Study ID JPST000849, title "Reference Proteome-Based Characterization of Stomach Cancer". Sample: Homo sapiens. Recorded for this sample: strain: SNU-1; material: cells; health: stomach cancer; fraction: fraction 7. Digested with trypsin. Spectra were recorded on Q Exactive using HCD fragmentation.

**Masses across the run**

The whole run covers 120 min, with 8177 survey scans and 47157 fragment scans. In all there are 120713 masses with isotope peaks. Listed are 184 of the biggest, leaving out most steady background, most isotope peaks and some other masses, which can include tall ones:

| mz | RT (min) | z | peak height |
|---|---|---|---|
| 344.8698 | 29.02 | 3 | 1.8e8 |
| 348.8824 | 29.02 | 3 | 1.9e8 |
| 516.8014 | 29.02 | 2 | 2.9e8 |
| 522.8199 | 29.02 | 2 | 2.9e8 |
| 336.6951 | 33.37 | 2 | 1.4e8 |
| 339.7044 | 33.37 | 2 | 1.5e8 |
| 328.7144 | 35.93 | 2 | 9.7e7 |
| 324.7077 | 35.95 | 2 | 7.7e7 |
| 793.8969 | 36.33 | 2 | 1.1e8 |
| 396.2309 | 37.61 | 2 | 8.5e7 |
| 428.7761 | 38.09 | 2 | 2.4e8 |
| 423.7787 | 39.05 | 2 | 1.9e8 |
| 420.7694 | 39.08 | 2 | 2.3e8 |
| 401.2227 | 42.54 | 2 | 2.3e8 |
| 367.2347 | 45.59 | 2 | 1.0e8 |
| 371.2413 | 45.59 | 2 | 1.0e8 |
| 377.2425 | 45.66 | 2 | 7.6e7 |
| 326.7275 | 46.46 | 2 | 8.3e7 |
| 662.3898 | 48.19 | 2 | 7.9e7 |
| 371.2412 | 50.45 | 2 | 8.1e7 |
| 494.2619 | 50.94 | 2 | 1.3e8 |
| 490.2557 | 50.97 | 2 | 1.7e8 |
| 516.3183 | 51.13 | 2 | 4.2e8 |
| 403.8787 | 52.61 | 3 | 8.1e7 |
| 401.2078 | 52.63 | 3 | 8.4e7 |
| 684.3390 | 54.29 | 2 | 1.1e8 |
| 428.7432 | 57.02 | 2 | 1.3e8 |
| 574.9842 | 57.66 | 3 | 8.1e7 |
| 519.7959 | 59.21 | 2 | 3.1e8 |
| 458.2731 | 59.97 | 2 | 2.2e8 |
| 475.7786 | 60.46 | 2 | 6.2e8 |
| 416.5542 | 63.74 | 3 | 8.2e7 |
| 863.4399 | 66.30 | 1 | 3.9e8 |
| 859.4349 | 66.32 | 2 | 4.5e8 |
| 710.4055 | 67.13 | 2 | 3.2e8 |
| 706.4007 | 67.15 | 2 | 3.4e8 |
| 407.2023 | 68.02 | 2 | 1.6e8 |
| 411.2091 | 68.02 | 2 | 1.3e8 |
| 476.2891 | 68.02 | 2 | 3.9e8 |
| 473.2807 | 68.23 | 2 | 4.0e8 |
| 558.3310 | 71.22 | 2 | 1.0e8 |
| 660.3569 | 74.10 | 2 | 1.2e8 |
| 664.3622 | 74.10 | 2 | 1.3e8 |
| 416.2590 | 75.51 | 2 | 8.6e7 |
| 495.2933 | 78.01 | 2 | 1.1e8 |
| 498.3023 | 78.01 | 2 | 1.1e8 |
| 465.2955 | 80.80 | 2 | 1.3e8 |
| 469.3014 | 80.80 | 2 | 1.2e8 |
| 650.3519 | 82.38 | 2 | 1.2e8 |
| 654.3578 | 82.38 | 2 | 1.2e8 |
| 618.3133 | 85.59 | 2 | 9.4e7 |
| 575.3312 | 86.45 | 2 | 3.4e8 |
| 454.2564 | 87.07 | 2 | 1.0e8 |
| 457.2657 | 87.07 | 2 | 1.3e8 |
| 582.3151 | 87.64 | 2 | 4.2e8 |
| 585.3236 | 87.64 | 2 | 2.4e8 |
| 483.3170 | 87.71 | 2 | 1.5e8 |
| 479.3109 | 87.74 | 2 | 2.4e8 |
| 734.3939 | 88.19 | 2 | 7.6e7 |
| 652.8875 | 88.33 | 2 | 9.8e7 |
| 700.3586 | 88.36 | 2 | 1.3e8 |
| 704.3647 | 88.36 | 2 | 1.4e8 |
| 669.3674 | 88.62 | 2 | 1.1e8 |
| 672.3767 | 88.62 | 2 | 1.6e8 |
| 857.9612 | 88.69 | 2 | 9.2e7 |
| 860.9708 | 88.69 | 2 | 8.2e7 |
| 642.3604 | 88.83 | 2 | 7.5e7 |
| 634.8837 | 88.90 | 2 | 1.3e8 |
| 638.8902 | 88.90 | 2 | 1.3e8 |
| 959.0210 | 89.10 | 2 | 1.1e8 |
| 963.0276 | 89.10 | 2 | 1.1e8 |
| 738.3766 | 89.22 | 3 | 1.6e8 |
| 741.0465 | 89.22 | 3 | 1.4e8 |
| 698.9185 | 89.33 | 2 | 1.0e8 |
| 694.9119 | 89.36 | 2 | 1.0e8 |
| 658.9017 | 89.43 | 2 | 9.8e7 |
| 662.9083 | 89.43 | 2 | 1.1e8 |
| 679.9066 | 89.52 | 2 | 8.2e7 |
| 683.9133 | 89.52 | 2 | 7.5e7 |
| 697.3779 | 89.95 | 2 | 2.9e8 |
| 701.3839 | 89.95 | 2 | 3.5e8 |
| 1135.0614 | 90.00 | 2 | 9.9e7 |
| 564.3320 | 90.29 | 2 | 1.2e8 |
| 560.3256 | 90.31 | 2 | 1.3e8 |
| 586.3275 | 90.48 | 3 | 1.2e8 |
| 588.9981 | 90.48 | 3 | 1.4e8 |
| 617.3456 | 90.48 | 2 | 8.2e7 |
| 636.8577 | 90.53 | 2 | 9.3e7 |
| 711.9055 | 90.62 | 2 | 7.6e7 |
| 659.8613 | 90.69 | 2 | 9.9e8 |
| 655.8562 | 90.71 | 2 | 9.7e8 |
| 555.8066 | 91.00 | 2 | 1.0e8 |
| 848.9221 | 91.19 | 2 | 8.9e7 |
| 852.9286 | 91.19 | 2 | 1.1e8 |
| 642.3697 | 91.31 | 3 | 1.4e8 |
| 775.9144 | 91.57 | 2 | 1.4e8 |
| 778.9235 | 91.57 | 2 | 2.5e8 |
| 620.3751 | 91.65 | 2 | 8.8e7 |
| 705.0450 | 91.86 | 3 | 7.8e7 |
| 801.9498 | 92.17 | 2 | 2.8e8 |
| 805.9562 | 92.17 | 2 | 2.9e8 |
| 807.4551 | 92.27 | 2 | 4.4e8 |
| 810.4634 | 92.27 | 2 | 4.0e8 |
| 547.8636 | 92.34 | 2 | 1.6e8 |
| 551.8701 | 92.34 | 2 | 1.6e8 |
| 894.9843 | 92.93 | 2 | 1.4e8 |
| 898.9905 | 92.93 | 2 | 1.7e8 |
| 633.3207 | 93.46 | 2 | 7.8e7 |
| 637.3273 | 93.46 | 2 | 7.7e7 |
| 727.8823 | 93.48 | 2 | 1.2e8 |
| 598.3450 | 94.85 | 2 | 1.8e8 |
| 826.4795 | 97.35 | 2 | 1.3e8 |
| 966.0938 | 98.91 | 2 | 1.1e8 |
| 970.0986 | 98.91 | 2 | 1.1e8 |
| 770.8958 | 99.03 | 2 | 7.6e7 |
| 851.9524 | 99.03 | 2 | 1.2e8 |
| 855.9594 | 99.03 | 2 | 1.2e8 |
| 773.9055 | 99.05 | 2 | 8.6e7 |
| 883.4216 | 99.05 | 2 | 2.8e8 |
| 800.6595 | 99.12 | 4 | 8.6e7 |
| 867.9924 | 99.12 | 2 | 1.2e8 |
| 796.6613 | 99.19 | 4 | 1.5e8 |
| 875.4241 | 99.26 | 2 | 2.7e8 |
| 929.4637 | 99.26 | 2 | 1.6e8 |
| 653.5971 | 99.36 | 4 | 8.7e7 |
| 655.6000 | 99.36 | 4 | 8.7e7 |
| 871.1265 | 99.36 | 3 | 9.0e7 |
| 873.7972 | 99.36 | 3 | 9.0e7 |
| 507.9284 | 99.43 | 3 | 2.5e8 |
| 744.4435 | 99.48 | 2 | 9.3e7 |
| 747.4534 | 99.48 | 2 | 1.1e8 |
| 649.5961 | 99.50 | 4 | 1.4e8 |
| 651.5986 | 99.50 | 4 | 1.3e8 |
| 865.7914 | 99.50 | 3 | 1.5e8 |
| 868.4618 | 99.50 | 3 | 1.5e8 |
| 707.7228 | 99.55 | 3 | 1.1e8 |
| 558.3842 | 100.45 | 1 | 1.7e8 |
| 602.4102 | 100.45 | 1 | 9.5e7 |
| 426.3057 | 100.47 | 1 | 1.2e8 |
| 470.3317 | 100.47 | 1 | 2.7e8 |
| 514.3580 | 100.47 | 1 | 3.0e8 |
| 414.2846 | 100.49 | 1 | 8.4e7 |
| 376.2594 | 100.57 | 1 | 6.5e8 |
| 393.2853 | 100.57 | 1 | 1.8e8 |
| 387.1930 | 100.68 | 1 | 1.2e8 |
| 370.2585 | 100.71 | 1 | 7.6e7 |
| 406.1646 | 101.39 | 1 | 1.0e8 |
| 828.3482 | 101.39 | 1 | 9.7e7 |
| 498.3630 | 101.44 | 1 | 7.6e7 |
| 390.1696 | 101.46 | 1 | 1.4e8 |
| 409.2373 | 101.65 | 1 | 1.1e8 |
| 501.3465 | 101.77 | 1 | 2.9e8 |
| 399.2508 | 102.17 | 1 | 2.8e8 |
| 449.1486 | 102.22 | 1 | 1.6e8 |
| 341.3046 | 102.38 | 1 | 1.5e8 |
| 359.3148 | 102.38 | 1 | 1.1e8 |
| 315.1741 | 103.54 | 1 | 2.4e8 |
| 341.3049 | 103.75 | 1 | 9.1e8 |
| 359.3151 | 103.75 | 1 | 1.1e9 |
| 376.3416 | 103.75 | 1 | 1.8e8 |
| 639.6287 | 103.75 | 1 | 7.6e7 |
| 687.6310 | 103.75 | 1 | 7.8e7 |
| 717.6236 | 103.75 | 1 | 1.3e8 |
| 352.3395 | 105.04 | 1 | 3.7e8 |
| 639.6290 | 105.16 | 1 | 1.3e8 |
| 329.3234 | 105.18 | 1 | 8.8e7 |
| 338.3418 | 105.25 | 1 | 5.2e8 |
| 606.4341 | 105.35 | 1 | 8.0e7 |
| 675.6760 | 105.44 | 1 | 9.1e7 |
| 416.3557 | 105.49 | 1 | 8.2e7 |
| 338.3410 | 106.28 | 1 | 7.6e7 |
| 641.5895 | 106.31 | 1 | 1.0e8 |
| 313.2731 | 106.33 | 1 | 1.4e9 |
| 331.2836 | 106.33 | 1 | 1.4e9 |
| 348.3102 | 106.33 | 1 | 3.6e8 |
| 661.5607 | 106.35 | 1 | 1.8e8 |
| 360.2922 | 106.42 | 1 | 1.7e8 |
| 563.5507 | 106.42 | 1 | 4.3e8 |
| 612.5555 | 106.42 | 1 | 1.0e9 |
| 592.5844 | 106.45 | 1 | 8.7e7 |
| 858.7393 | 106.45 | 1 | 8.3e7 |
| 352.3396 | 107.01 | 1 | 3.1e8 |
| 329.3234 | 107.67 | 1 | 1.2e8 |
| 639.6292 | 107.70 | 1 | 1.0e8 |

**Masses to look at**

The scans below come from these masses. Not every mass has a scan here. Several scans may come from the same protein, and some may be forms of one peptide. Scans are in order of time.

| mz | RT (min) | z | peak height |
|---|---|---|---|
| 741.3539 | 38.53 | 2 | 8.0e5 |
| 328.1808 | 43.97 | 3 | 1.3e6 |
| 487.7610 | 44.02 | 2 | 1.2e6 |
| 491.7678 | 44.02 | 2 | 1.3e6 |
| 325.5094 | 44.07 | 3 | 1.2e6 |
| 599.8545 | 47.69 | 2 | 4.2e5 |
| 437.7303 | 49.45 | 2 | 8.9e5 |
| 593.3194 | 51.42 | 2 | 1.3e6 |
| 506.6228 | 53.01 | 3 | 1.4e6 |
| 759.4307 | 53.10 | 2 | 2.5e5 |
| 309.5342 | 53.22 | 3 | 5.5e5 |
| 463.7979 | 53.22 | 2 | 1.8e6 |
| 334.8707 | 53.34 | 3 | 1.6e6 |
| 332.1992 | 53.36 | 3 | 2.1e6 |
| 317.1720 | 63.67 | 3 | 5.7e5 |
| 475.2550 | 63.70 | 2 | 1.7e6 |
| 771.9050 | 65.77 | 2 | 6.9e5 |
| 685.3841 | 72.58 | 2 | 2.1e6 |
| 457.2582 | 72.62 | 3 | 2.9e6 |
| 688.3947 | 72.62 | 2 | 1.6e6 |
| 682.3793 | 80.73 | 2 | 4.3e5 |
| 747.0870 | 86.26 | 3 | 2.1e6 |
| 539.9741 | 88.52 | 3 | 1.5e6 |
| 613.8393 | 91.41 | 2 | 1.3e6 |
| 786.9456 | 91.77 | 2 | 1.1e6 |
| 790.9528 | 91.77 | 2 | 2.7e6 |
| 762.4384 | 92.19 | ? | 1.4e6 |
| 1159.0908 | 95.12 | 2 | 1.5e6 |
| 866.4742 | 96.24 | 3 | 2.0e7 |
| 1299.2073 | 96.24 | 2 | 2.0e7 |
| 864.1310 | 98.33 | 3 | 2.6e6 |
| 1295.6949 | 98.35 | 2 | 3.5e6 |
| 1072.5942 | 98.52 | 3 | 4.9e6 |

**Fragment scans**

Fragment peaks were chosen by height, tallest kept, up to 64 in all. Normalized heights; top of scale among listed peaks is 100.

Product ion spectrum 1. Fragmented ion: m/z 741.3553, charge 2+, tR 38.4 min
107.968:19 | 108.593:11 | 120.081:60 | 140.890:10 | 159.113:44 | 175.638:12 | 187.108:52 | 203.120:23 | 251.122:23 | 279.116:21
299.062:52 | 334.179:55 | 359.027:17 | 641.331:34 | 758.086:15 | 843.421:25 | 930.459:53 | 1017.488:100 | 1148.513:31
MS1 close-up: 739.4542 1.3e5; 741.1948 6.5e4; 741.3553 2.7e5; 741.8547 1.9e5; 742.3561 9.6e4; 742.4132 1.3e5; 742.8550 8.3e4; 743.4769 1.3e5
Peak annotations:
y(7)	641.331
y(9) +TT	843.421
y(10) +S	930.459
y(11) +S	1017.488
b(2) +SV	187.108
b(3) +F	334.179
a(2)	159.113
internal-FM-CO	251.122
internal-FM	279.116
imm F	120.081
Call: SVFMSSTTSASGTGR(+6.02) (fairly high)
From: E3 UFM1-protein ligase 1 (UFL1, O94874)

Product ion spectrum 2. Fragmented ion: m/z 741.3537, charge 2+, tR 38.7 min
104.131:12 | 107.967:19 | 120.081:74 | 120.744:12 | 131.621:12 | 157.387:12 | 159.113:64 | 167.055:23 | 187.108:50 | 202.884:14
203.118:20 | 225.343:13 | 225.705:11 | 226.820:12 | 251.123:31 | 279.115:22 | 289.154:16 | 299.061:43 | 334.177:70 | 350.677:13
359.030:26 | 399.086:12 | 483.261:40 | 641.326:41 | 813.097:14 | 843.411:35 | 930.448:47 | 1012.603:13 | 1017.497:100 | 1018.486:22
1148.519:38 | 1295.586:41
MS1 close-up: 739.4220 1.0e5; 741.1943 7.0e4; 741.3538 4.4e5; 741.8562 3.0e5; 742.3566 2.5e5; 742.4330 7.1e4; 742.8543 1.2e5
Same precursor as scan 1 and at about the same time. The peaks in common include scan 1's b(2), b(3), y(7), y(9), y(10) and y(11).
Peak annotations:
y(5)	483.261
y(7) +SA	641.326
y(9) +TT	843.411
y(10) +S	930.448
y(11) +S	1017.497
y(12) +M	1148.519
y(13) +F	1295.586
b(2) +SV	187.108
b(3) +F	334.177
a(2)	159.113
internal-FM	279.115
imm F	120.081
Call: SVFMSSTTSASGTGR(+6.02) (high)
From: E3 UFM1-protein ligase 1 (UFL1, O94874)

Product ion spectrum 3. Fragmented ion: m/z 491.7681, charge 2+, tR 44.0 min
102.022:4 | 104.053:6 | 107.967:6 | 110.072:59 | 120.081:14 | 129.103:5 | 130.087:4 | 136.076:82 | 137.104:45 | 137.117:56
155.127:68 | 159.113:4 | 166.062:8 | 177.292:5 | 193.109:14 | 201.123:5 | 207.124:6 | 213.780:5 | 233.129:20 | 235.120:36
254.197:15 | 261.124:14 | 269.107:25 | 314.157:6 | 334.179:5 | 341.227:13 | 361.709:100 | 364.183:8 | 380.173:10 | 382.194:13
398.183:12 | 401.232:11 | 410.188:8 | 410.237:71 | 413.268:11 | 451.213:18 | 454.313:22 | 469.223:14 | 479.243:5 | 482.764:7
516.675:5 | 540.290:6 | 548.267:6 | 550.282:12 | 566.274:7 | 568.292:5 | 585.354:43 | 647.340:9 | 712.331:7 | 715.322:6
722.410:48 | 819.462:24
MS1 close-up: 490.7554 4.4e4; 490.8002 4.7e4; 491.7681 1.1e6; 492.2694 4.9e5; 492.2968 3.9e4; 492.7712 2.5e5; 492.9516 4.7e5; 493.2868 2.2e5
Peak annotations:
y(1) +K(+8.01)	155.127
y(2) +V	254.197
y(3) +S	341.227
y(4) +L	454.313
y(5) +M	585.354
y(6) +H	722.410
y(6)^2+	361.709
y(7) +P	819.462
y(7)^2+	410.237
b(2) +YP	261.124
b(3) +H	398.183
y(1)-H2O	137.117
y(7)-H2O^2+	401.232
b(3)-H2O	380.173
a(2)	233.129
precursor-H2O^2+	482.764
internal-LS	201.123
internal-PH-CO	207.124
internal-PH	235.120
internal-HM	269.107
internal-HML	382.194
internal-HMLS	469.223
internal-PHML	479.243
internal-PHMLS	566.274
imm M	104.053
imm H	110.072
imm Y	136.076
Call: YPHMLSVK(+8.01) (high)
From: U6 snRNA-associated Sm-like protein LSm2 (LSM2, Q9Y333)

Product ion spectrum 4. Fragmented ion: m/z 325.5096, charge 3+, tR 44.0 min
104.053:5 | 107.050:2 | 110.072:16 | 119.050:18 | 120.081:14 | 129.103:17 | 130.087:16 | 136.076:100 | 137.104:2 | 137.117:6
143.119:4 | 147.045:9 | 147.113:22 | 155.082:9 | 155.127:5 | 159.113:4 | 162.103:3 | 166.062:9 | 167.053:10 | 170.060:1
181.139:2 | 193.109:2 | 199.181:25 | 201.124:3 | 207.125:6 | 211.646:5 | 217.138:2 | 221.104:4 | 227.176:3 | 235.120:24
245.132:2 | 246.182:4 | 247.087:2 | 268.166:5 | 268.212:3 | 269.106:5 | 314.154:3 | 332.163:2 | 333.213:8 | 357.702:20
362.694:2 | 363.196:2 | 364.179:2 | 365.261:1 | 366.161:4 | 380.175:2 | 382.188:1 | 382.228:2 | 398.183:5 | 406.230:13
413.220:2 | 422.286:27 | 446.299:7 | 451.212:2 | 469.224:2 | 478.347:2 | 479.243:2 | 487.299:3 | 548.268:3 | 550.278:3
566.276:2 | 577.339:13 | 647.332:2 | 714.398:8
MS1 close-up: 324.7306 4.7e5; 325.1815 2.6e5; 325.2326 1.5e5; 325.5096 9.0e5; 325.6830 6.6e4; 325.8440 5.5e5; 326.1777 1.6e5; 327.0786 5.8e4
Against scan 3, the neutral mass is about 8.01 Da lighter. The peaks in common include that scan's b(3). Moved by the same mass: that scan's y(1) to 147.113, y(2) to 246.182, y(3) to 333.213, y(4) to 446.299, y(5) to 577.339.
Peak annotations:
y(1) +K	147.113
y(2) +V	246.182
y(3) +S	333.213
y(4) +L	446.299
y(5) +M	577.339
y(6) +H	714.398
y(6)^2+	357.702
y(7)^2+ +P	406.230
b(3) +YPH	398.183
y(1)-H2O	129.103
y(1)-NH3	130.087
b(3)-H2O	380.175
internal-LS	201.124
internal-PH-CO	207.125
internal-ML-CO	217.138
internal-PH	235.120
internal-ML	245.132
internal-HM	269.106
internal-MLS-H2O	314.154
internal-MLS	332.163
internal-PHM	366.161
internal-HML	382.188
internal-HMLS	469.224
internal-PHML	479.243
internal-PHMLS	566.276
imm M	104.053
imm H	110.072
imm Y	136.076
Call: YPHMLSVK (high)
From: U6 snRNA-associated Sm-like protein LSm2 (LSM2, Q9Y333)

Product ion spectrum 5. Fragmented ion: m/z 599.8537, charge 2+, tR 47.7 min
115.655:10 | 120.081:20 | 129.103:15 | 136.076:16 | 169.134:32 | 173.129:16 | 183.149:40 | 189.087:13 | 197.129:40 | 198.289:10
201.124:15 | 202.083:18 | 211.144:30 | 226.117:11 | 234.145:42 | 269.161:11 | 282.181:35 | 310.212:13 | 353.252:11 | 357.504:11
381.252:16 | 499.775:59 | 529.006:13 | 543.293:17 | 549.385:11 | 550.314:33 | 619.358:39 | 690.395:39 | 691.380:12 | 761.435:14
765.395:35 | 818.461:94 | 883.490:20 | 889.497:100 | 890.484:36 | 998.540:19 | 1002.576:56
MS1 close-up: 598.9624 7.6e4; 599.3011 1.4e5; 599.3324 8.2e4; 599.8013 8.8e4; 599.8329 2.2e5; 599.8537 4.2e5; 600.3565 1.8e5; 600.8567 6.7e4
Peak annotations:
y(7)	619.358
y(8) +A	690.395
y(9) +A	761.435
y(10) +G	818.461
y(11) +A	889.497
y(12) +L	1002.576
y(13)^2+ +P	550.314
b(2) +VP	197.129
b(3) +L	310.212
b(4) +A	381.252
a(2)	169.134
a(4)	353.252
internal-PL-CO	183.149
internal-PL	211.144
internal-PLA	282.181
Call: VPLAGAAGGPGIGR(+6.02) (high)
From: Small nuclear ribonucleoprotein-associated proteins B and B' (SNRPB, P14678)

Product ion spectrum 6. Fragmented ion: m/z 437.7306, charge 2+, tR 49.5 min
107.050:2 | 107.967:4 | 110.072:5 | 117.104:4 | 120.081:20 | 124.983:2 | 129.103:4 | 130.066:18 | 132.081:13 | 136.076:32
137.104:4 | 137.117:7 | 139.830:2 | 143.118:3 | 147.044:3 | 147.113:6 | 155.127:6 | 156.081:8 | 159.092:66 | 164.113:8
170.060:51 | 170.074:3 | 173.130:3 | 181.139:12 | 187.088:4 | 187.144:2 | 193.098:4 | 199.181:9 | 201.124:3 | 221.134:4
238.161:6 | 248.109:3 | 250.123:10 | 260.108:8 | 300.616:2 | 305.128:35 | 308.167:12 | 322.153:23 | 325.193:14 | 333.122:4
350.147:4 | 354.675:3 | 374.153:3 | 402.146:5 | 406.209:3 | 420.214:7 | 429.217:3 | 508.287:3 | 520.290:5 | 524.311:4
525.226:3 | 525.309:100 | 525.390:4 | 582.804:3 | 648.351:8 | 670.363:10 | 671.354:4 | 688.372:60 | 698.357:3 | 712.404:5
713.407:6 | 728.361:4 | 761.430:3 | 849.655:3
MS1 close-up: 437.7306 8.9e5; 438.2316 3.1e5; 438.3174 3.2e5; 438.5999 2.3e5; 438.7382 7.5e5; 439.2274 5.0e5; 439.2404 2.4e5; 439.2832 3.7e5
Peak annotations:
y(1) +R(+6.02)	181.139
y(2) +G	238.161
y(3) +S	325.193
y(5) +SL	525.309
y(6) +Y	688.372
b(2) +WY	350.147
y(1)-NH3	164.113
y(2)-NH3	221.134
y(3)-NH3	308.167
y(5)-NH3	508.287
y(6)-H2O	670.363
a(2)	322.153
precursor-NH3^2+	429.217
internal-SL-CO	173.130
internal-SL	201.124
imm Y	136.076
imm W	159.092
Call: WYSLSGR(+6.02) (high)
From: Toll-interacting protein (TOLLIP, Q9H0E2)

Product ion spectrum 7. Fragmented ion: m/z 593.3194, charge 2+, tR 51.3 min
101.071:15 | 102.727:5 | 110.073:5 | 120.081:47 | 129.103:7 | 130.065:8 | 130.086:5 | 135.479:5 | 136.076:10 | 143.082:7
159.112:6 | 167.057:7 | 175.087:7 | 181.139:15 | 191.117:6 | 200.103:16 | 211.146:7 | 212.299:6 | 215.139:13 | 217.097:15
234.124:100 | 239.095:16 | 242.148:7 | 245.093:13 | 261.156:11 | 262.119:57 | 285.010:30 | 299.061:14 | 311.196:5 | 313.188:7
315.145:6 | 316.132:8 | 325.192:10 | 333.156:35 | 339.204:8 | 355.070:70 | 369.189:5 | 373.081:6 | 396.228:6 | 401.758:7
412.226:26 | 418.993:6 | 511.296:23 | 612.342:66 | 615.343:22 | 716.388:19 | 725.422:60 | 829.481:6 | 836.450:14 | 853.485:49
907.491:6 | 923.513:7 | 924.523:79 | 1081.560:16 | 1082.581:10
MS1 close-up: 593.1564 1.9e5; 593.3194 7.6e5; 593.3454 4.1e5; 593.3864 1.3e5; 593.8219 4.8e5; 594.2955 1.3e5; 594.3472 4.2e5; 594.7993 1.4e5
Peak annotations:
y(1) +R(+6.02)	181.139
y(3) +GS	325.192
y(4) +S	412.226
y(5) +V	511.296
y(6) +T	612.342
y(7) +L	725.422
y(8) +Q	853.485
y(9) +A	924.523
b(2) +NF	262.119
b(3) +A	333.156
y(8)-NH3	836.450
y(9)-NH3	907.491
b(2)-NH3	245.093
b(3)-H2O	315.145
b(3)-NH3	316.132
a(2)	234.124
internal-AQ	200.103
internal-LT	215.139
internal-AQL	313.188
imm Q	101.071
imm F	120.081
Call: NFAQLTVSGSR(+6.02) (high)
From: Replication factor C subunit 4 (RFC4, P35249)

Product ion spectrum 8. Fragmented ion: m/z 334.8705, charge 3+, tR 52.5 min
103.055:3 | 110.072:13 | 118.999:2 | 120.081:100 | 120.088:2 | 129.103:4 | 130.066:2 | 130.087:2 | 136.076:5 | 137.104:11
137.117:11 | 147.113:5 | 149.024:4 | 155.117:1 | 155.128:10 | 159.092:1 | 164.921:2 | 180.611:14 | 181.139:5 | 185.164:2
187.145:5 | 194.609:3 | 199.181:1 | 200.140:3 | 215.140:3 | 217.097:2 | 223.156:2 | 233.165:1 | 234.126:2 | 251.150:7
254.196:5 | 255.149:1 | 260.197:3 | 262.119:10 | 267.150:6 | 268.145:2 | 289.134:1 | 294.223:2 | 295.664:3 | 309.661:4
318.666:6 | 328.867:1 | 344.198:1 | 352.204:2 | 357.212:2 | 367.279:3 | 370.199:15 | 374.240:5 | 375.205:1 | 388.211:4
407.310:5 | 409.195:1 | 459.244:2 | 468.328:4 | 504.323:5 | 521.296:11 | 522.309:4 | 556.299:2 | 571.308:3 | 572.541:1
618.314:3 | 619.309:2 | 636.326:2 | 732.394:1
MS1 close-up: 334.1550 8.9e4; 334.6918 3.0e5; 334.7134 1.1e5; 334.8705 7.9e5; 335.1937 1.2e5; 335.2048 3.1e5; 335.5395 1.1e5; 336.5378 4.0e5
Peak annotations:
y(1) +K(+8.01)	155.128
y(2) +V	254.196
y(3) +L	367.279
y(4) +T	468.328
b(2) +HL	251.150
b(3) +H	388.211
b(3)^2+	194.609
b(4)^2+ +F	268.145
b(5) +T	636.326
b(5)^2+	318.666
b(6)^2+ +L	375.205
y(1)-H2O	137.117
b(3)-H2O	370.199
b(5)-H2O	618.314
b(5)-H2O^2+	309.661
a(2)	223.156
precursor-H2O^3+	328.867
internal-TL-CO	187.145
internal-TL	215.140
imm H	110.072
imm F	120.081
Call: HLHFTLVK(+8.01) (high)
From: Glycogen phosphorylase, brain form (PYGB, P11216) (or a close relative)

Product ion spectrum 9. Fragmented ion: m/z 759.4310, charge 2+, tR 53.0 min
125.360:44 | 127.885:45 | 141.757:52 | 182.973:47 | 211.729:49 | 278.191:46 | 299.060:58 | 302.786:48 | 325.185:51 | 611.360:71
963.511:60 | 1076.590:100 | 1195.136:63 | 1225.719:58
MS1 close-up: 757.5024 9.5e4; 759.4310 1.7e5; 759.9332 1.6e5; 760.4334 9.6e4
Peak annotations:
y(2) +PR(+6.02)	278.191
y(5) +YVA	611.360
y(8) +NTH	963.511
y(9) +L	1076.590
b(3)-H2O	325.185
Call: LTQVLNTHYVAPR(+6.02) (fairly high)
From: SWI/SNF-related matrix-associated actin-dependent regulator of chromatin subfamily A member 2 (SMARCA2, P51531) (or a close relative)

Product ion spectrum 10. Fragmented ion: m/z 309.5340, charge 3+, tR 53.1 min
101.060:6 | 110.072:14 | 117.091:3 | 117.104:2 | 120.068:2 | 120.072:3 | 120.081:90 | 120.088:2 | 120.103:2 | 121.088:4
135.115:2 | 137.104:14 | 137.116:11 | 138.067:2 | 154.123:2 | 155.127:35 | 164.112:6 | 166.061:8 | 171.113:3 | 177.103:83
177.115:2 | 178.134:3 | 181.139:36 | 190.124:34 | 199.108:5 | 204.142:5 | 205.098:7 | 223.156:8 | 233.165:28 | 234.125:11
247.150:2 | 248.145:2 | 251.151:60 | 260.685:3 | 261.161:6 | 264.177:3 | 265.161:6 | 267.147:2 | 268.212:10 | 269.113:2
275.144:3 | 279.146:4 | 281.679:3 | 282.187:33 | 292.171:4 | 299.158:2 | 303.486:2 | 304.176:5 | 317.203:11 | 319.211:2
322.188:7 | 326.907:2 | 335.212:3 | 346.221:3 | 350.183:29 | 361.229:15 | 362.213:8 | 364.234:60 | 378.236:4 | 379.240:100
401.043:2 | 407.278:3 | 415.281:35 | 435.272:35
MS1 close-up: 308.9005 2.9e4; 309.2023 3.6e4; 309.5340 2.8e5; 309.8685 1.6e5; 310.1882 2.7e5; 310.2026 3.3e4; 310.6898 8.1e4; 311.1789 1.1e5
Peak annotations:
y(1) +R(+6.02)	181.139
y(2) +T	282.187
y(3) +P	379.240
y(3)^2+	190.124
b(2) +LH	251.151
b(3) +L	364.234
b(4) +A	435.272
y(1)-NH3	164.112
y(2)-H2O	264.177
y(2)-NH3	265.161
y(3)-H2O	361.229
y(3)-NH3	362.213
b(3)-H2O	346.221
a(2)	223.156
a(4)	407.278
internal-PT-CO	171.113
internal-PT	199.108
internal-HLA	322.188
imm H	110.072
Call: LHLAIPTR(+6.02) (high)
From: GTP-binding protein 4 (GTPBP4, Q9BZE4)

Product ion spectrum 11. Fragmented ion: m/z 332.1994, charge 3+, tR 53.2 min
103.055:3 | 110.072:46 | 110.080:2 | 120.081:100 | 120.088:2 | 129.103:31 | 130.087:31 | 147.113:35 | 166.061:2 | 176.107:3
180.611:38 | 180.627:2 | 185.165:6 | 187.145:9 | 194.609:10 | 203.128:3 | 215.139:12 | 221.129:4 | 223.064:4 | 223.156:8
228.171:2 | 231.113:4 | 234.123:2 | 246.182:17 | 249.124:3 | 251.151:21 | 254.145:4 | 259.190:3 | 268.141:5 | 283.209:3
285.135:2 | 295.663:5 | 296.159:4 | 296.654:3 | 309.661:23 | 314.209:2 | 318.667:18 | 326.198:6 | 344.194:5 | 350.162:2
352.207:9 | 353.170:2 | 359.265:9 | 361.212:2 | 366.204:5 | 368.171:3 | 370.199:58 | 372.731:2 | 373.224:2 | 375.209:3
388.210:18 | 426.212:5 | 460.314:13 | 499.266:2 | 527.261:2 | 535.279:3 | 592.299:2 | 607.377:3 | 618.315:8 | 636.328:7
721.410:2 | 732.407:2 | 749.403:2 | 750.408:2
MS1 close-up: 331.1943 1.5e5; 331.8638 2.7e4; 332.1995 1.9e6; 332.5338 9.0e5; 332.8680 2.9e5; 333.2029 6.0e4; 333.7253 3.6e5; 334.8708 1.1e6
Compared with scan 8, this peptide measures about 8.01 Da lighter. Recurring here: scan 8's b(2), b(3), b(3)^2+, b(4)^2+, b(5), b(5)^2+ and b(6)^2+. Shifted by that mass: scan 8's y(1) to 147.113, y(2) to 246.182, y(3) to 359.265, y(4) to 460.314.
Peak annotations:
y(1) +K	147.113
y(2) +V	246.182
y(3) +L	359.265
y(4) +T	460.314
y(5) +F	607.377
b(2) +HL	251.151
b(3) +H	388.210
b(3)^2+	194.609
b(4) +F	535.279
b(4)^2+	268.141
b(5) +T	636.328
b(5)^2+	318.667
b(6)^2+ +L	375.209
y(1)-H2O	129.103
y(1)-NH3	130.087
y(2)-H2O	228.171
b(3)-H2O	370.199
b(5)-H2O	618.315
b(5)-H2O^2+	309.661
b(6)-H2O^2+	366.204
a(2)	223.156
precursor-H2O^3+	326.198
internal-TL-CO	187.145
internal-TL	215.139
internal-FT-CO	221.129
internal-FT-H2O	231.113
internal-FT	249.124
internal-HF	285.135
internal-TLV	314.209
internal-LHFT	499.266
imm H	110.072
imm F	120.081
Call: HLHFTLVK (high)
From: Glycogen phosphorylase, brain form (PYGB, P11216) (or a close relative)

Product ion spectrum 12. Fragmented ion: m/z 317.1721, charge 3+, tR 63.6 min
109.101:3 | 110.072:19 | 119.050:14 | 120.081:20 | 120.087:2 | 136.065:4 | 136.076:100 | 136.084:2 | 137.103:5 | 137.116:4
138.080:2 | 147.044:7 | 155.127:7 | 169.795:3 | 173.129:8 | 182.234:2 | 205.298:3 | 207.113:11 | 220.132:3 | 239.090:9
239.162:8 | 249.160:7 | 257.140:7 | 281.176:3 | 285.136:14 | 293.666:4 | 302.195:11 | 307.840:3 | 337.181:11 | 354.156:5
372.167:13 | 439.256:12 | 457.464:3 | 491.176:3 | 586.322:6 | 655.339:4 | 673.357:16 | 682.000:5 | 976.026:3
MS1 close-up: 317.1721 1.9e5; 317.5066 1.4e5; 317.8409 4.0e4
Peak annotations:
y(1) +K(+8.01)	155.127
y(2) +F	302.195
y(3) +H	439.256
y(3)^2+	220.132
y(4) +F	586.322
y(4)^2+	293.666
y(5) +S	673.357
y(5)^2+	337.181
y(1)-H2O	137.116
y(5)-H2O	655.339
a(2)	249.160
internal-FH-CO	257.140
internal-FH	285.136
internal-SFH-H2O	354.156
internal-SFH	372.167
imm H	110.072
imm F	120.081
imm Y	136.076
Call: YLSFHFK(+8.01) (high)
From: Biliverdin reductase A (BLVRA, P53004)

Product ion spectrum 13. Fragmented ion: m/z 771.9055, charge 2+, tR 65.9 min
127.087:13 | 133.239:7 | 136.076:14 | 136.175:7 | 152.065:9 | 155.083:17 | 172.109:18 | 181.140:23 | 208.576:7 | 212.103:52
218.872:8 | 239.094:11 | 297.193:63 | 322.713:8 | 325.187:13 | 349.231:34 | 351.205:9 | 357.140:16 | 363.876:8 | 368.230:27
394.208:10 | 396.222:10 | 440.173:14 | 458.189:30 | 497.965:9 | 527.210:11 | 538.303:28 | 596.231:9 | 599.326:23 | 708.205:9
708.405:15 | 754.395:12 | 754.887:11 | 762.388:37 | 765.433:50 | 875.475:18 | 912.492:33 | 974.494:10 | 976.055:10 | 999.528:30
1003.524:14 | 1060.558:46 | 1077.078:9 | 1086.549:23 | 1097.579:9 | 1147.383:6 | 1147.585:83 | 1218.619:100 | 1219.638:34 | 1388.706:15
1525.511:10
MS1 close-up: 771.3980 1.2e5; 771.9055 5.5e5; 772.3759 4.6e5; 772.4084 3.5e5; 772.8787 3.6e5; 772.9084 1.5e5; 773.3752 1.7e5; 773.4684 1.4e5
Peak annotations:
y(1) +R(+6.02)	181.140
y(3) +PA	349.231
y(5) +SY	599.326
y(6) +Y	762.388
y(7) +L	875.475
y(8) +Q	1003.524
y(9) +G	1060.558
y(10) +S	1147.585
y(11) +A	1218.619
y(13) +GL	1388.706
b(2) +GP	155.083
b(3) +G	212.103
b(4) +L	325.187
b(5) +A	396.222
a(2)	127.087
a(4)	297.193
a(5)	368.230
imm Y	136.076
Call: GPGLASGQLYSYPAR(+6.02) (high)
From: Zinc finger protein ubi-d4 (DPF2, Q92785)

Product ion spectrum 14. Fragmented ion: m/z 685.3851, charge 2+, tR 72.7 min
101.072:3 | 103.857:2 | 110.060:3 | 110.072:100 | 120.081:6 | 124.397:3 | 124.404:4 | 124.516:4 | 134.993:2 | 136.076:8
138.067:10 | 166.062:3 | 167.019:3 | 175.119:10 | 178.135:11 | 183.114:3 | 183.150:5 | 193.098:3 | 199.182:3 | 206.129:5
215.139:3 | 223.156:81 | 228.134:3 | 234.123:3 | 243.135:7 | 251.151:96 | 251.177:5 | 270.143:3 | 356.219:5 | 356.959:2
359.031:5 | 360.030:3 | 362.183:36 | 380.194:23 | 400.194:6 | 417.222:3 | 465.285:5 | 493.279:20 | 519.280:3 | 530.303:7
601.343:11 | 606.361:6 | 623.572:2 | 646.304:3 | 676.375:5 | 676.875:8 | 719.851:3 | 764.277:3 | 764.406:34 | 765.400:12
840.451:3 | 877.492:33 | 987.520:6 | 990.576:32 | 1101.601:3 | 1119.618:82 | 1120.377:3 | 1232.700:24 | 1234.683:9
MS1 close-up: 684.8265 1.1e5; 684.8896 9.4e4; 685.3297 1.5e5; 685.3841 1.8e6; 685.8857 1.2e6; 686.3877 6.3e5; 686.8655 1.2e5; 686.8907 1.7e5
Peak annotations:
y(1) +R	175.119
y(3) +NQ	417.222
y(4) +I	530.303
y(5) +A	601.343
y(6) +Y	764.406
y(7) +I	877.492
y(8) +I	990.576
y(9) +E	1119.618
y(10) +L	1232.700
b(2) +HL	251.151
b(3) +E	380.194
b(4) +I	493.279
b(5) +I	606.361
y(3)-NH3	400.194
y(9)-H2O	1101.601
b(3)-H2O	362.183
a(2)	223.156
a(4)	465.285
precursor-H2O^2+	676.375
precursor-NH3^2+	676.875
internal-LE-CO	215.139
internal-IN	228.134
internal-LE	243.135
internal-LEI	356.219
internal-EIIY	519.280
imm Q	101.072
imm H	110.072
imm Y	136.076
Call: HLEIIYAINQR (high)
From: Glycogen phosphorylase, brain form (PYGB, P11216)

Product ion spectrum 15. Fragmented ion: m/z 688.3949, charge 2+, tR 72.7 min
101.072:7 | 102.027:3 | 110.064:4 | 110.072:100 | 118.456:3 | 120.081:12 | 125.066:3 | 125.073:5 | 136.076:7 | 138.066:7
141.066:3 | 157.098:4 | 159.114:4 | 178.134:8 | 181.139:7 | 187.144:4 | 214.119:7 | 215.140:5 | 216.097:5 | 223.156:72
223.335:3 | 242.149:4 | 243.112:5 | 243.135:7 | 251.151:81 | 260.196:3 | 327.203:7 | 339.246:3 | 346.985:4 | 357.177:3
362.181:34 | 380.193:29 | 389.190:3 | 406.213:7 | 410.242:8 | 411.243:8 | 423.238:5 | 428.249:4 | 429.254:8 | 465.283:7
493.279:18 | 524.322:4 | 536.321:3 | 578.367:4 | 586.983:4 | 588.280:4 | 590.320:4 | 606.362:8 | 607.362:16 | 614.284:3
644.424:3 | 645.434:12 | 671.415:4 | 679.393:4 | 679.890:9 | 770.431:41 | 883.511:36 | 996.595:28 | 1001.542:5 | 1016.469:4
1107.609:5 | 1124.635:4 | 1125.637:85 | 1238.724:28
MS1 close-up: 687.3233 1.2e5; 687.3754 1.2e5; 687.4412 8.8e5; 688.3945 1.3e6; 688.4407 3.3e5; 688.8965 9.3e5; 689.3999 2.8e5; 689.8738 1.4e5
Against scan 14, this peptide measures about 6.02 Da heavier. Recurring here: scan 14's b(2), b(3), b(4) and b(5). Moved by the same mass: that scan's y(1) to 181.139, y(3) to 423.238, y(4) to 536.321, y(5) to 607.362, y(6) to 770.431.
Peak annotations:
y(1) +R(+6.02)	181.139
y(3) +NQ	423.238
y(4) +I	536.321
y(5) +A	607.362
y(6) +Y	770.431
y(7) +I	883.511
y(8) +I	996.595
y(9) +E	1125.637
y(10) +L	1238.724
b(2) +HL	251.151
b(3) +E	380.193
b(4) +I	493.279
b(5) +I	606.362
y(3)-NH3	406.213
b(3)-H2O	362.181
a(2)	223.156
a(4)	465.283
a(5)	578.367
precursor-H2O^2+	679.393
internal-LE-CO	215.140
internal-LE	243.135
imm Q	101.072
imm H	110.072
imm Y	136.076
Call: HLEIIYAINQR(+6.02) (high)
From: Glycogen phosphorylase, brain form (PYGB, P11216)

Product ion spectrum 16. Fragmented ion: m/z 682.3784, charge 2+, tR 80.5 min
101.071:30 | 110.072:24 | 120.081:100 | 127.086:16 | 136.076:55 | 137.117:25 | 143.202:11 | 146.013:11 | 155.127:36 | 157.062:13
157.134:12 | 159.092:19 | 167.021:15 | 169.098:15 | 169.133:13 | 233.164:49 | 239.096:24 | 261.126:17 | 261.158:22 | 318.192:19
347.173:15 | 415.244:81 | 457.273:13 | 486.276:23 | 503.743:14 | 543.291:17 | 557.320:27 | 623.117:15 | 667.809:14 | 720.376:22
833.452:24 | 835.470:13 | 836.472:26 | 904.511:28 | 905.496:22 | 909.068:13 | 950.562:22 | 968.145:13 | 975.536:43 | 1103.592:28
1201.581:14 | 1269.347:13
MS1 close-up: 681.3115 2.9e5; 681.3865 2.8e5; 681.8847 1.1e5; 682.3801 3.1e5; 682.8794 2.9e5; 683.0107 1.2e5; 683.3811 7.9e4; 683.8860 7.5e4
Peak annotations:
y(1) +K(+8.01)	155.127
y(2) +Y	318.192
y(3) +P	415.244
y(4) +A	486.276
y(5) +A	557.320
y(6) +Y	720.376
y(7) +L	833.452
y(8) +A	904.511
y(9) +A	975.536
y(10) +Q	1103.592
b(2) +IF	261.158
y(1)-H2O	137.117
a(2)	233.164
internal-AP	169.098
internal-FQA	347.173
imm Q	101.071
imm F	120.081
imm Y	136.076
Call: IFQAALYAAPYK(+8.01) (high)
From: Glycolipid transfer protein (GLTP, Q9NZD2)

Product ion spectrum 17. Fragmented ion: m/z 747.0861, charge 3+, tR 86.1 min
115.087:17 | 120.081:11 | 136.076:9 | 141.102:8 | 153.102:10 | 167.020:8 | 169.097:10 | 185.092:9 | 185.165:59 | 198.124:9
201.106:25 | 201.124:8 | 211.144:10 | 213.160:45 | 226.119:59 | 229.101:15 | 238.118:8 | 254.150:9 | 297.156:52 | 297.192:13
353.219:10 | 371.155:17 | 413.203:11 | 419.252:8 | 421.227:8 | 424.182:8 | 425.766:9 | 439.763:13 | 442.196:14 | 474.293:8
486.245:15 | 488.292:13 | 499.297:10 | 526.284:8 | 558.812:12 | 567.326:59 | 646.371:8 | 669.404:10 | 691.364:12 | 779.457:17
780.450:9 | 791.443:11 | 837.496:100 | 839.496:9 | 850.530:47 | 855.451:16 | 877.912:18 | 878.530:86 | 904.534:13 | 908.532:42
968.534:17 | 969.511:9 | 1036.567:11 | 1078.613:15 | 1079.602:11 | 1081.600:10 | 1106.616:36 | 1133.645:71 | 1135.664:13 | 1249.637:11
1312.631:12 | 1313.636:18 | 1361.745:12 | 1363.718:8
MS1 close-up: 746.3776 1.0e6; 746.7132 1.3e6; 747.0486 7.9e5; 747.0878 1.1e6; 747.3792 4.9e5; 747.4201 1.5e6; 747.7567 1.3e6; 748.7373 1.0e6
Peak annotations:
y(5)	499.297
y(7) +GL	669.404
y(9) +PA	837.496
y(9)^2+	419.252
y(10) +A	908.532
y(12) +PQ	1133.645
y(12)^2+	567.326
y(14) +PM	1361.745
b(9)	779.457
b(10) +V	878.530
b(10)^2+	439.763
b(11)^2+ +P	488.292
b(12) +M	1106.616
y(12)-NH3^2+	558.812
a(2)	115.087
a(10)	850.530
internal-PAG	226.119
internal-GVP	254.150
internal-PQA	297.156
Call: AAGR(+28.03)GIPAGVPMPQAPAGLAGPVR (very low)
From: Small nuclear ribonucleoprotein-associated proteins B and B' (SNRPB, P14678), if the peptide is right

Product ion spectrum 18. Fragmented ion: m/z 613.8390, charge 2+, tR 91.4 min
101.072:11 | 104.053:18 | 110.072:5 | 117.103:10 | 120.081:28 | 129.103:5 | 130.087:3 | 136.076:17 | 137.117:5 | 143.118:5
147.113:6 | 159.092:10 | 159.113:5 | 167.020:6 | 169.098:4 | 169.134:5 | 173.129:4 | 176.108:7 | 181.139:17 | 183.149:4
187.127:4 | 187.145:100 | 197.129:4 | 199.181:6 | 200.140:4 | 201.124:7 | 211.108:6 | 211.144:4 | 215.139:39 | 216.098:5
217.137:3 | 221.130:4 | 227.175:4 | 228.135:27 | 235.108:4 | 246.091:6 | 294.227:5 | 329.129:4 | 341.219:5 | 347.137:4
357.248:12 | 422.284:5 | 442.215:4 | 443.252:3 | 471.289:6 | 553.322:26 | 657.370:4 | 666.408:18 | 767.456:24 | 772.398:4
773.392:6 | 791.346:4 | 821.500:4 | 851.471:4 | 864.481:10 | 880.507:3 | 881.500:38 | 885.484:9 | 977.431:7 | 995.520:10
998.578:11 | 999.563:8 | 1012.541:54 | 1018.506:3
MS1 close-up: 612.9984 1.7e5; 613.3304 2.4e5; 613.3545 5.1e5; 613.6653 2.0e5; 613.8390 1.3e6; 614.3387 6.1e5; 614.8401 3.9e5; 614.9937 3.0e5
Peak annotations:
y(1) +R(+6.02)	181.139
y(2) +L	294.227
y(3) +Q	422.284
y(4) +M	553.322
y(5) +I	666.408
y(6) +T	767.456
y(7) +N	881.500
y(8) +M	1012.541
b(2) +TL	215.139
y(8)-NH3	995.520
b(2)-H2O	197.129
b(4)-H2O	442.215
a(2)	187.145
internal-NT	216.098
internal-MN	246.091
internal-MNT-H2O	329.129
internal-MNT	347.137
imm Q	101.072
imm M	104.053
Call: TLMNTIMQLR(+6.02) (high)
From: SWI/SNF-related matrix-associated actin-dependent regulator of chromatin subfamily A member 2 (SMARCA2, P51531) (or a close relative)

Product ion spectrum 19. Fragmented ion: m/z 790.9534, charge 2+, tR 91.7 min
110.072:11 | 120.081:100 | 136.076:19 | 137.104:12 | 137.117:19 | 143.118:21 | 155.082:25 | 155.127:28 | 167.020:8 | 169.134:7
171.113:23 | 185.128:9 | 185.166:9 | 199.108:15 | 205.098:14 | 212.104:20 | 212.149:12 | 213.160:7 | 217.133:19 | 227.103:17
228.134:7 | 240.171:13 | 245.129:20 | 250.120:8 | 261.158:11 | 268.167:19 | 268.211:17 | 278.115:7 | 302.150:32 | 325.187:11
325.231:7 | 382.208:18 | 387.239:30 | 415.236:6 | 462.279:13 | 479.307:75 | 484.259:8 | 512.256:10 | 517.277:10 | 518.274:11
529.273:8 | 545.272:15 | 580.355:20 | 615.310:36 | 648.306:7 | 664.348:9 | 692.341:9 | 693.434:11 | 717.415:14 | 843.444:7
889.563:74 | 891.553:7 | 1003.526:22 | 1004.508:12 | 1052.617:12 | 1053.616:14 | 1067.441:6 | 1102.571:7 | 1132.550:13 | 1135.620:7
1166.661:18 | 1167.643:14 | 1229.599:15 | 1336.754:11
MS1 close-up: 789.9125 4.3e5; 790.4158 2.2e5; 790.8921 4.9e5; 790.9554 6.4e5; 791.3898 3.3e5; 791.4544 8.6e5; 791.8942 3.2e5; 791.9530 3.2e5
Peak annotations:
y(1) +K(+8.01)	155.127
y(2) +L	268.211
y(4) +PN	479.307
y(5) +T	580.355
y(6) +L	693.434
y(8) +PV	889.563
y(9) +Y	1052.617
y(10) +N	1166.661
y(12) +GI	1336.754
y(13)^2+ +P	717.415
b(2) +FP	245.129
b(3) +G	302.150
b(4) +I	415.236
b(5) +N	529.273
b(6) +Y	692.341
y(1)-H2O	137.117
y(4)-NH3	462.279
b(5)-NH3	512.256
a(2)	217.133
a(4)	387.239
a(6)	664.348
internal-GI-CO	143.118
internal-PG	155.082
internal-GI	171.113
internal-VL-CO	185.166
internal-TP	199.108
internal-PN	212.104
internal-VL	213.160
internal-IN	228.134
internal-NY-CO	250.120
internal-PGI	268.167
internal-NY	278.115
internal-PNL	325.187
internal-PGIN	382.208
internal-PGINY	545.272
imm F	120.081
imm Y	136.076
y(9) 13C	1053.616
Call: FPGINYPVLTPNLK(+8.01) (high)
From: Hydroxymethylglutaryl-CoA lyase, mitochondrial (HMGCL, P35914)

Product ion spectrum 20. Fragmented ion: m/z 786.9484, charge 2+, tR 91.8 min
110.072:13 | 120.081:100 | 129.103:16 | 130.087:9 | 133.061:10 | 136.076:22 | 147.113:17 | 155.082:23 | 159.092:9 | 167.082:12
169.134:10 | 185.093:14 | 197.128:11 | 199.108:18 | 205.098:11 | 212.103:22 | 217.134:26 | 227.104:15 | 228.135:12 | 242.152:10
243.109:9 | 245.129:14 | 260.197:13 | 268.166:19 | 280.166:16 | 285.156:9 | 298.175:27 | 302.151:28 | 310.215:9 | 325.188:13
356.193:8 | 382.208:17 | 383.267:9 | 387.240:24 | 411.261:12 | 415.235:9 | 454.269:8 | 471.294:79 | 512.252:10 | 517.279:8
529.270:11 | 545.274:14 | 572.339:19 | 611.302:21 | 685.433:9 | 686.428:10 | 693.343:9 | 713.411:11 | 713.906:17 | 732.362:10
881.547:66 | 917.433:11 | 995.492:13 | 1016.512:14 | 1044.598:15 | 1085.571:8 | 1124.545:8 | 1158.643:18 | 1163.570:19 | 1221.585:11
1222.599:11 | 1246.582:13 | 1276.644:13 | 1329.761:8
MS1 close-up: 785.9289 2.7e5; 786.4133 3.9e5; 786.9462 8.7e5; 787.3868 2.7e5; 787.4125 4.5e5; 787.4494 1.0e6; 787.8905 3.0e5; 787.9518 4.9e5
Against scan 19, this peptide measures about 8.01 Da lighter. The peaks in common include that scan's b(2), b(3) and b(4). Shifted by that mass: scan 19's y(1) to 147.113, y(2) to 260.197, y(4) to 471.294, y(5) to 572.339, y(8) to 881.547.
Peak annotations:
y(1) +K	147.113
y(2) +L	260.197
y(4) +PN	471.294
y(5) +T	572.339
y(8) +PVL	881.547
y(13)^2+	713.411
b(2) +FP	245.129
b(3) +G	302.151
b(4) +I	415.235
y(1)-H2O	129.103
y(1)-NH3	130.087
y(4)-NH3	454.269
b(5)-NH3	512.252
b(10)-NH3	1085.571
a(2)	217.134
a(4)	387.240
internal-PG	155.082
internal-PV-CO	169.134
internal-PV	197.128
internal-TP	199.108
internal-PN	212.103
internal-IN	228.135
internal-PGI	268.166
internal-GIN	285.156
internal-PVL	310.215
internal-PNL	325.188
internal-PGIN	382.208
internal-PVLT	411.261
internal-PGINY	545.274
imm F	120.081
imm Y	136.076
y(13)^2+ 13C	713.906
Call: FPGINYPVLTPNLK (fairly high)
From: Hydroxymethylglutaryl-CoA lyase, mitochondrial (HMGCL, P35914)

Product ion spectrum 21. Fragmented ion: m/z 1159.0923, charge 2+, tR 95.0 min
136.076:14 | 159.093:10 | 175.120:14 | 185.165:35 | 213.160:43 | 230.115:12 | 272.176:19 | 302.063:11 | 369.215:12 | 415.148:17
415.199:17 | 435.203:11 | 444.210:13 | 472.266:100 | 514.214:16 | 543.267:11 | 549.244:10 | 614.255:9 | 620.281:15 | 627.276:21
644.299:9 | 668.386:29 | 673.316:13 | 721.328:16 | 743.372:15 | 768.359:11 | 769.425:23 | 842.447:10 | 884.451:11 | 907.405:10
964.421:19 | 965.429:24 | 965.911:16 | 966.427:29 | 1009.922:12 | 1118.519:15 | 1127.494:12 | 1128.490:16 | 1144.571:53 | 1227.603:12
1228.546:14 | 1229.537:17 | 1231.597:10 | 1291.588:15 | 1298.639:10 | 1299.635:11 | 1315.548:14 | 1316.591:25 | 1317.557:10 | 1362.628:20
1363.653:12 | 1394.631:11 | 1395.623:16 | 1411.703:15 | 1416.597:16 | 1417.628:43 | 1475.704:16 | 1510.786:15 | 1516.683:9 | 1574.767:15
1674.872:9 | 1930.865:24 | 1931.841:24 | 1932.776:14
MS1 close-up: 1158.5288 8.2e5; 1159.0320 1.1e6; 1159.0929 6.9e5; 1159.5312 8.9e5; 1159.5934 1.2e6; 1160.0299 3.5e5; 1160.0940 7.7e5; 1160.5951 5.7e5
Peak annotations:
y(4)	472.266
y(6) +PV	668.386
y(7) +T	769.425
y(8) +D	884.451
y(10) +PY	1144.571
y(11) +M(+15.99)	1291.588
y(12) +A	1362.628
y(13) +L	1475.704
y(14) +V	1574.767
b(3) +WLD	415.199
b(5) +TQ	644.299
b(6) +V	743.372
b(7) +V	842.447
y(11)-CH4SO	1227.603
y(12)-CH4SO	1298.639
y(12)-NH3^2+	673.316
y(14)-CH4SO	1510.786
b(5)-NH3	627.276
a(2)	272.176
imm Y	136.076
imm W	159.093
y(12)-CH4SO 13C	1299.635
Call: WLDTQVVLAM(+15.99)PYDTPVPGYK(+8.01) (high)
From: Glycogen phosphorylase, brain form (PYGB, P11216)

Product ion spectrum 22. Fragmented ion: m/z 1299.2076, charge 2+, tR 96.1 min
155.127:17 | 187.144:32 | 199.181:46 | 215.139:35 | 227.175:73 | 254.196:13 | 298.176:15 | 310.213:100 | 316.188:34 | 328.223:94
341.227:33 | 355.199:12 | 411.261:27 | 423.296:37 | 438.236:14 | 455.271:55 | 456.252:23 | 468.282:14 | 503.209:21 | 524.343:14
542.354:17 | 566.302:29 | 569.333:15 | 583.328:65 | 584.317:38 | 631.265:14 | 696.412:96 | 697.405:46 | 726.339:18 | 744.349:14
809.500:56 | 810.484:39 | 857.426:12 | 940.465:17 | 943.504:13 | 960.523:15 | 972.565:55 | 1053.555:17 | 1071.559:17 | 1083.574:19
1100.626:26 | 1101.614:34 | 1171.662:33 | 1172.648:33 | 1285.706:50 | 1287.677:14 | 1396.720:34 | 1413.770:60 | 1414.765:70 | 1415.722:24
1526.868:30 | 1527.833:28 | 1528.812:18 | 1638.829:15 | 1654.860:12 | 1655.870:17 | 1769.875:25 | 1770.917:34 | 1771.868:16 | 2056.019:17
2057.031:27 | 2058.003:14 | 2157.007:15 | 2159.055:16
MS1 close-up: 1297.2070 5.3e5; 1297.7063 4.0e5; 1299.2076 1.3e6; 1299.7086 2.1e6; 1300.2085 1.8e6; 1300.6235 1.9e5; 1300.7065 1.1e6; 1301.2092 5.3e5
Peak annotations:
y(1) +K(+8.01)	155.127
y(2) +V	254.196
y(3) +S	341.227
y(4) +N	455.271
y(5) +Q	583.328
y(6) +L	696.412
y(7) +L	809.500
y(8) +Y	972.565
y(9) +Q	1100.626
y(10) +A	1171.662
y(11) +N	1285.706
y(12) +Q	1413.770
y(13) +I	1526.868
y(18)	2056.019
b(2) +II	227.175
b(3) +T	328.223
b(5) +IT	542.354
b(9)	943.504
b(10) +Q	1071.559
y(4)-NH3	438.236
y(5)-NH3	566.302
y(9)-NH3	1083.574
y(12)-NH3	1396.720
b(3)-H2O	310.213
b(4)-H2O	423.296
b(5)-H2O	524.343
b(8)-H2O	810.484
b(10)-H2O	1053.555
b(16)-H2O	1770.917
b(16)-NH3	1771.868
a(2)	199.181
internal-IT-CO	187.144
internal-IT	215.139
internal-TIT-H2O	298.176
internal-TIT	316.188
y(12) 13C	1414.765
y(18) 13C	2057.031
Call: IITITGTQDQIQNAQYLLQNSVK(+8.01) (high)
From: Heterogeneous nuclear ribonucleoprotein K (HNRNPK, P61978)

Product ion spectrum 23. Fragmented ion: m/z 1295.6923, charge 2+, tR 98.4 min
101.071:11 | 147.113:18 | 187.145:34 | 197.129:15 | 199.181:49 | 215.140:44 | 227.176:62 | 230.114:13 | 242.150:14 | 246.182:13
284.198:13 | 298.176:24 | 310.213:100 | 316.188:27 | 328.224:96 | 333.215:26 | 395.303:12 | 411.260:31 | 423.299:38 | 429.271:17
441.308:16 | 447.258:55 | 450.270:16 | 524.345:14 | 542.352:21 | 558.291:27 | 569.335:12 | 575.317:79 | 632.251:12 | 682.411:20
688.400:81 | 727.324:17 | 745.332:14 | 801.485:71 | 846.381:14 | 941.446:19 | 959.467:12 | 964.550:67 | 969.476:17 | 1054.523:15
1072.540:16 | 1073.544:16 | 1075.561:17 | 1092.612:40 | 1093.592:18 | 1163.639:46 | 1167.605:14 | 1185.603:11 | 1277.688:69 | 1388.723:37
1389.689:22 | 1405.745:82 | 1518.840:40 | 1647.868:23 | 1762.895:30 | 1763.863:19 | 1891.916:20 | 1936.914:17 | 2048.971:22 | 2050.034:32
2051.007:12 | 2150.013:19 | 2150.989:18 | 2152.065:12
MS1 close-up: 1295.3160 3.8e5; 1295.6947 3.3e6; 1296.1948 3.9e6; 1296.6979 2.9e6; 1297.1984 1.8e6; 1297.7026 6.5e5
Against scan 22, the neutral mass is about 7.03 Da lighter. The peaks in common include scan 22's b(2), b(3) and b(5).
Peak annotations:
y(1) +K	147.113
y(2) +V	246.182
y(3) +S	333.215
y(4) +N	447.258
y(5) +Q	575.317
y(6) +L	688.400
y(7) +L	801.485
y(8) +Y	964.550
y(9) +Q	1092.612
y(10) +A	1163.639
y(11) +N	1277.688
y(12) +Q	1405.745
y(13) +I	1518.840
y(14) +Q(+0.98)	1647.868
y(15) +D	1762.895
b(2) +II	227.176
b(3) +T	328.224
b(4) +I	441.308
b(5) +T	542.352
y(3)-NH3	316.188
y(5)-NH3	558.291
y(12)-NH3	1388.723
b(3)-H2O	310.213
b(4)-H2O	423.299
b(5)-H2O	524.345
b(7)-H2O	682.411
a(2)	199.181
internal-IT-CO	187.145
internal-IT-H2O	197.129
internal-IT	215.140
internal-TQ	230.114
internal-IQ	242.150
internal-ITIT	429.271
imm Q	101.071
Call: IITITGTQDQ(+0.98)IQNAQYLLQNSVK (high)
From: Heterogeneous nuclear ribonucleoprotein K (HNRNPK, P61978)

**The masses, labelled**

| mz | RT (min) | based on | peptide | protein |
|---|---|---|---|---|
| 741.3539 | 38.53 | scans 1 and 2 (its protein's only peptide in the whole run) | SVFMSSTTSASGTGR(+6.02) | UFL1 (rests on one peptide) |
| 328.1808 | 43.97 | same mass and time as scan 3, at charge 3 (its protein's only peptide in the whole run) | YPHMLSVK(+8.01) | LSM2 (rests on one peptide) |
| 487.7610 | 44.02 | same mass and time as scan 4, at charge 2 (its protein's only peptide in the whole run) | YPHMLSVK | LSM2 (rests on one peptide) |
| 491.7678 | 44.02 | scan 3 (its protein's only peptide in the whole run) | YPHMLSVK(+8.01) | LSM2 (rests on one peptide) |
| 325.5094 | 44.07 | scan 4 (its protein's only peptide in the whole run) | YPHMLSVK | LSM2 (rests on one peptide) |
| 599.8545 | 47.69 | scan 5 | VPLAGAAGGPGIGR(+6.02) | SNRPB |
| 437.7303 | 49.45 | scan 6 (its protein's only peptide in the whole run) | WYSLSGR(+6.02) | TOLLIP (rests on one peptide) |
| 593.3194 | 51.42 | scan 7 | NFAQLTVSGSR(+6.02) | RFC4 |
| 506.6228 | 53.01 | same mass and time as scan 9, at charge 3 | LTQVLNTHYVAPR(+6.02) | SMARCA2 (or a close relative) |
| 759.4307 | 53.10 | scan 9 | LTQVLNTHYVAPR(+6.02) | SMARCA2 (or a close relative) |
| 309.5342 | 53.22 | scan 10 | LHLAIPTR(+6.02) | GTPBP4 |
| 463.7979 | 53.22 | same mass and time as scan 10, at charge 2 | LHLAIPTR(+6.02) | GTPBP4 |
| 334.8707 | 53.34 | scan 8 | HLHFTLVK(+8.01) | PYGB (or a close relative) |
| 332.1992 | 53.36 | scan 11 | HLHFTLVK | PYGB (or a close relative) |
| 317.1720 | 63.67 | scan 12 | YLSFHFK(+8.01) | BLVRA |
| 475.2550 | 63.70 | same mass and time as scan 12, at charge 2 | YLSFHFK(+8.01) | BLVRA |
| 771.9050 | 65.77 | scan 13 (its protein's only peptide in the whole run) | GPGLASGQLYSYPAR(+6.02) | DPF2 (rests on one peptide) |
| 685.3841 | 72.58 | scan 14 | HLEIIYAINQR | PYGB |
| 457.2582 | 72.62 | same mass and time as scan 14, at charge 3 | HLEIIYAINQR | PYGB |
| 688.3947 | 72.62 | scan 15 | HLEIIYAINQR(+6.02) | PYGB |
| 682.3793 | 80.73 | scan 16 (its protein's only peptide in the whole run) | IFQAALYAAPYK(+8.01) | GLTP (rests on one peptide) |
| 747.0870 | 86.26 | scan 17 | AAGR(+28.03)GIPAGVPMPQAPAGLAGPVR (only a guess) | SNRPB, if the peptide is right |
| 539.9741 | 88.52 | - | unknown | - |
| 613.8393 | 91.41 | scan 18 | TLMNTIMQLR(+6.02) | SMARCA2 (or a close relative) |
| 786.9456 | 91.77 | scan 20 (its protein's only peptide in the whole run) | FPGINYPVLTPNLK | HMGCL (rests on one peptide) |
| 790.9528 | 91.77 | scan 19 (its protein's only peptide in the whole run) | FPGINYPVLTPNLK(+8.01) | HMGCL (rests on one peptide) |
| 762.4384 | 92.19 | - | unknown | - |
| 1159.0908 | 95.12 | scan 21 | WLDTQVVLAM(+15.99)PYDTPVPGYK(+8.01) | PYGB |
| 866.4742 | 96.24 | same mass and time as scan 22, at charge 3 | IITITGTQDQIQNAQYLLQNSVK(+8.01) | HNRNPK |
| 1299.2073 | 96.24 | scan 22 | IITITGTQDQIQNAQYLLQNSVK(+8.01) | HNRNPK |
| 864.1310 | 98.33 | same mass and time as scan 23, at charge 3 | IITITGTQDQ(+0.98)IQNAQYLLQNSVK | HNRNPK |
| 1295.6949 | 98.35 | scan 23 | IITITGTQDQ(+0.98)IQNAQYLLQNSVK | HNRNPK |
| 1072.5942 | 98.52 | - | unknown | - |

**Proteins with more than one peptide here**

- Scans 8, 11, 14, 15 and 21: 3 peptides of Glycogen phosphorylase, brain form (PYGB, P11216). These scans cover residues 35-42, 216-235 and 400-410 of its 843 residues. 1 of the peptides could also come from a close relative.
- Scans 9 and 18: 2 peptides of SWI/SNF-related matrix-associated actin-dependent regulator of chromatin subfamily A member 2 (SMARCA2, P51531). These scans cover residues 863-875 and 1004-1013 of its 1590 residues. Each could also come from a close relative.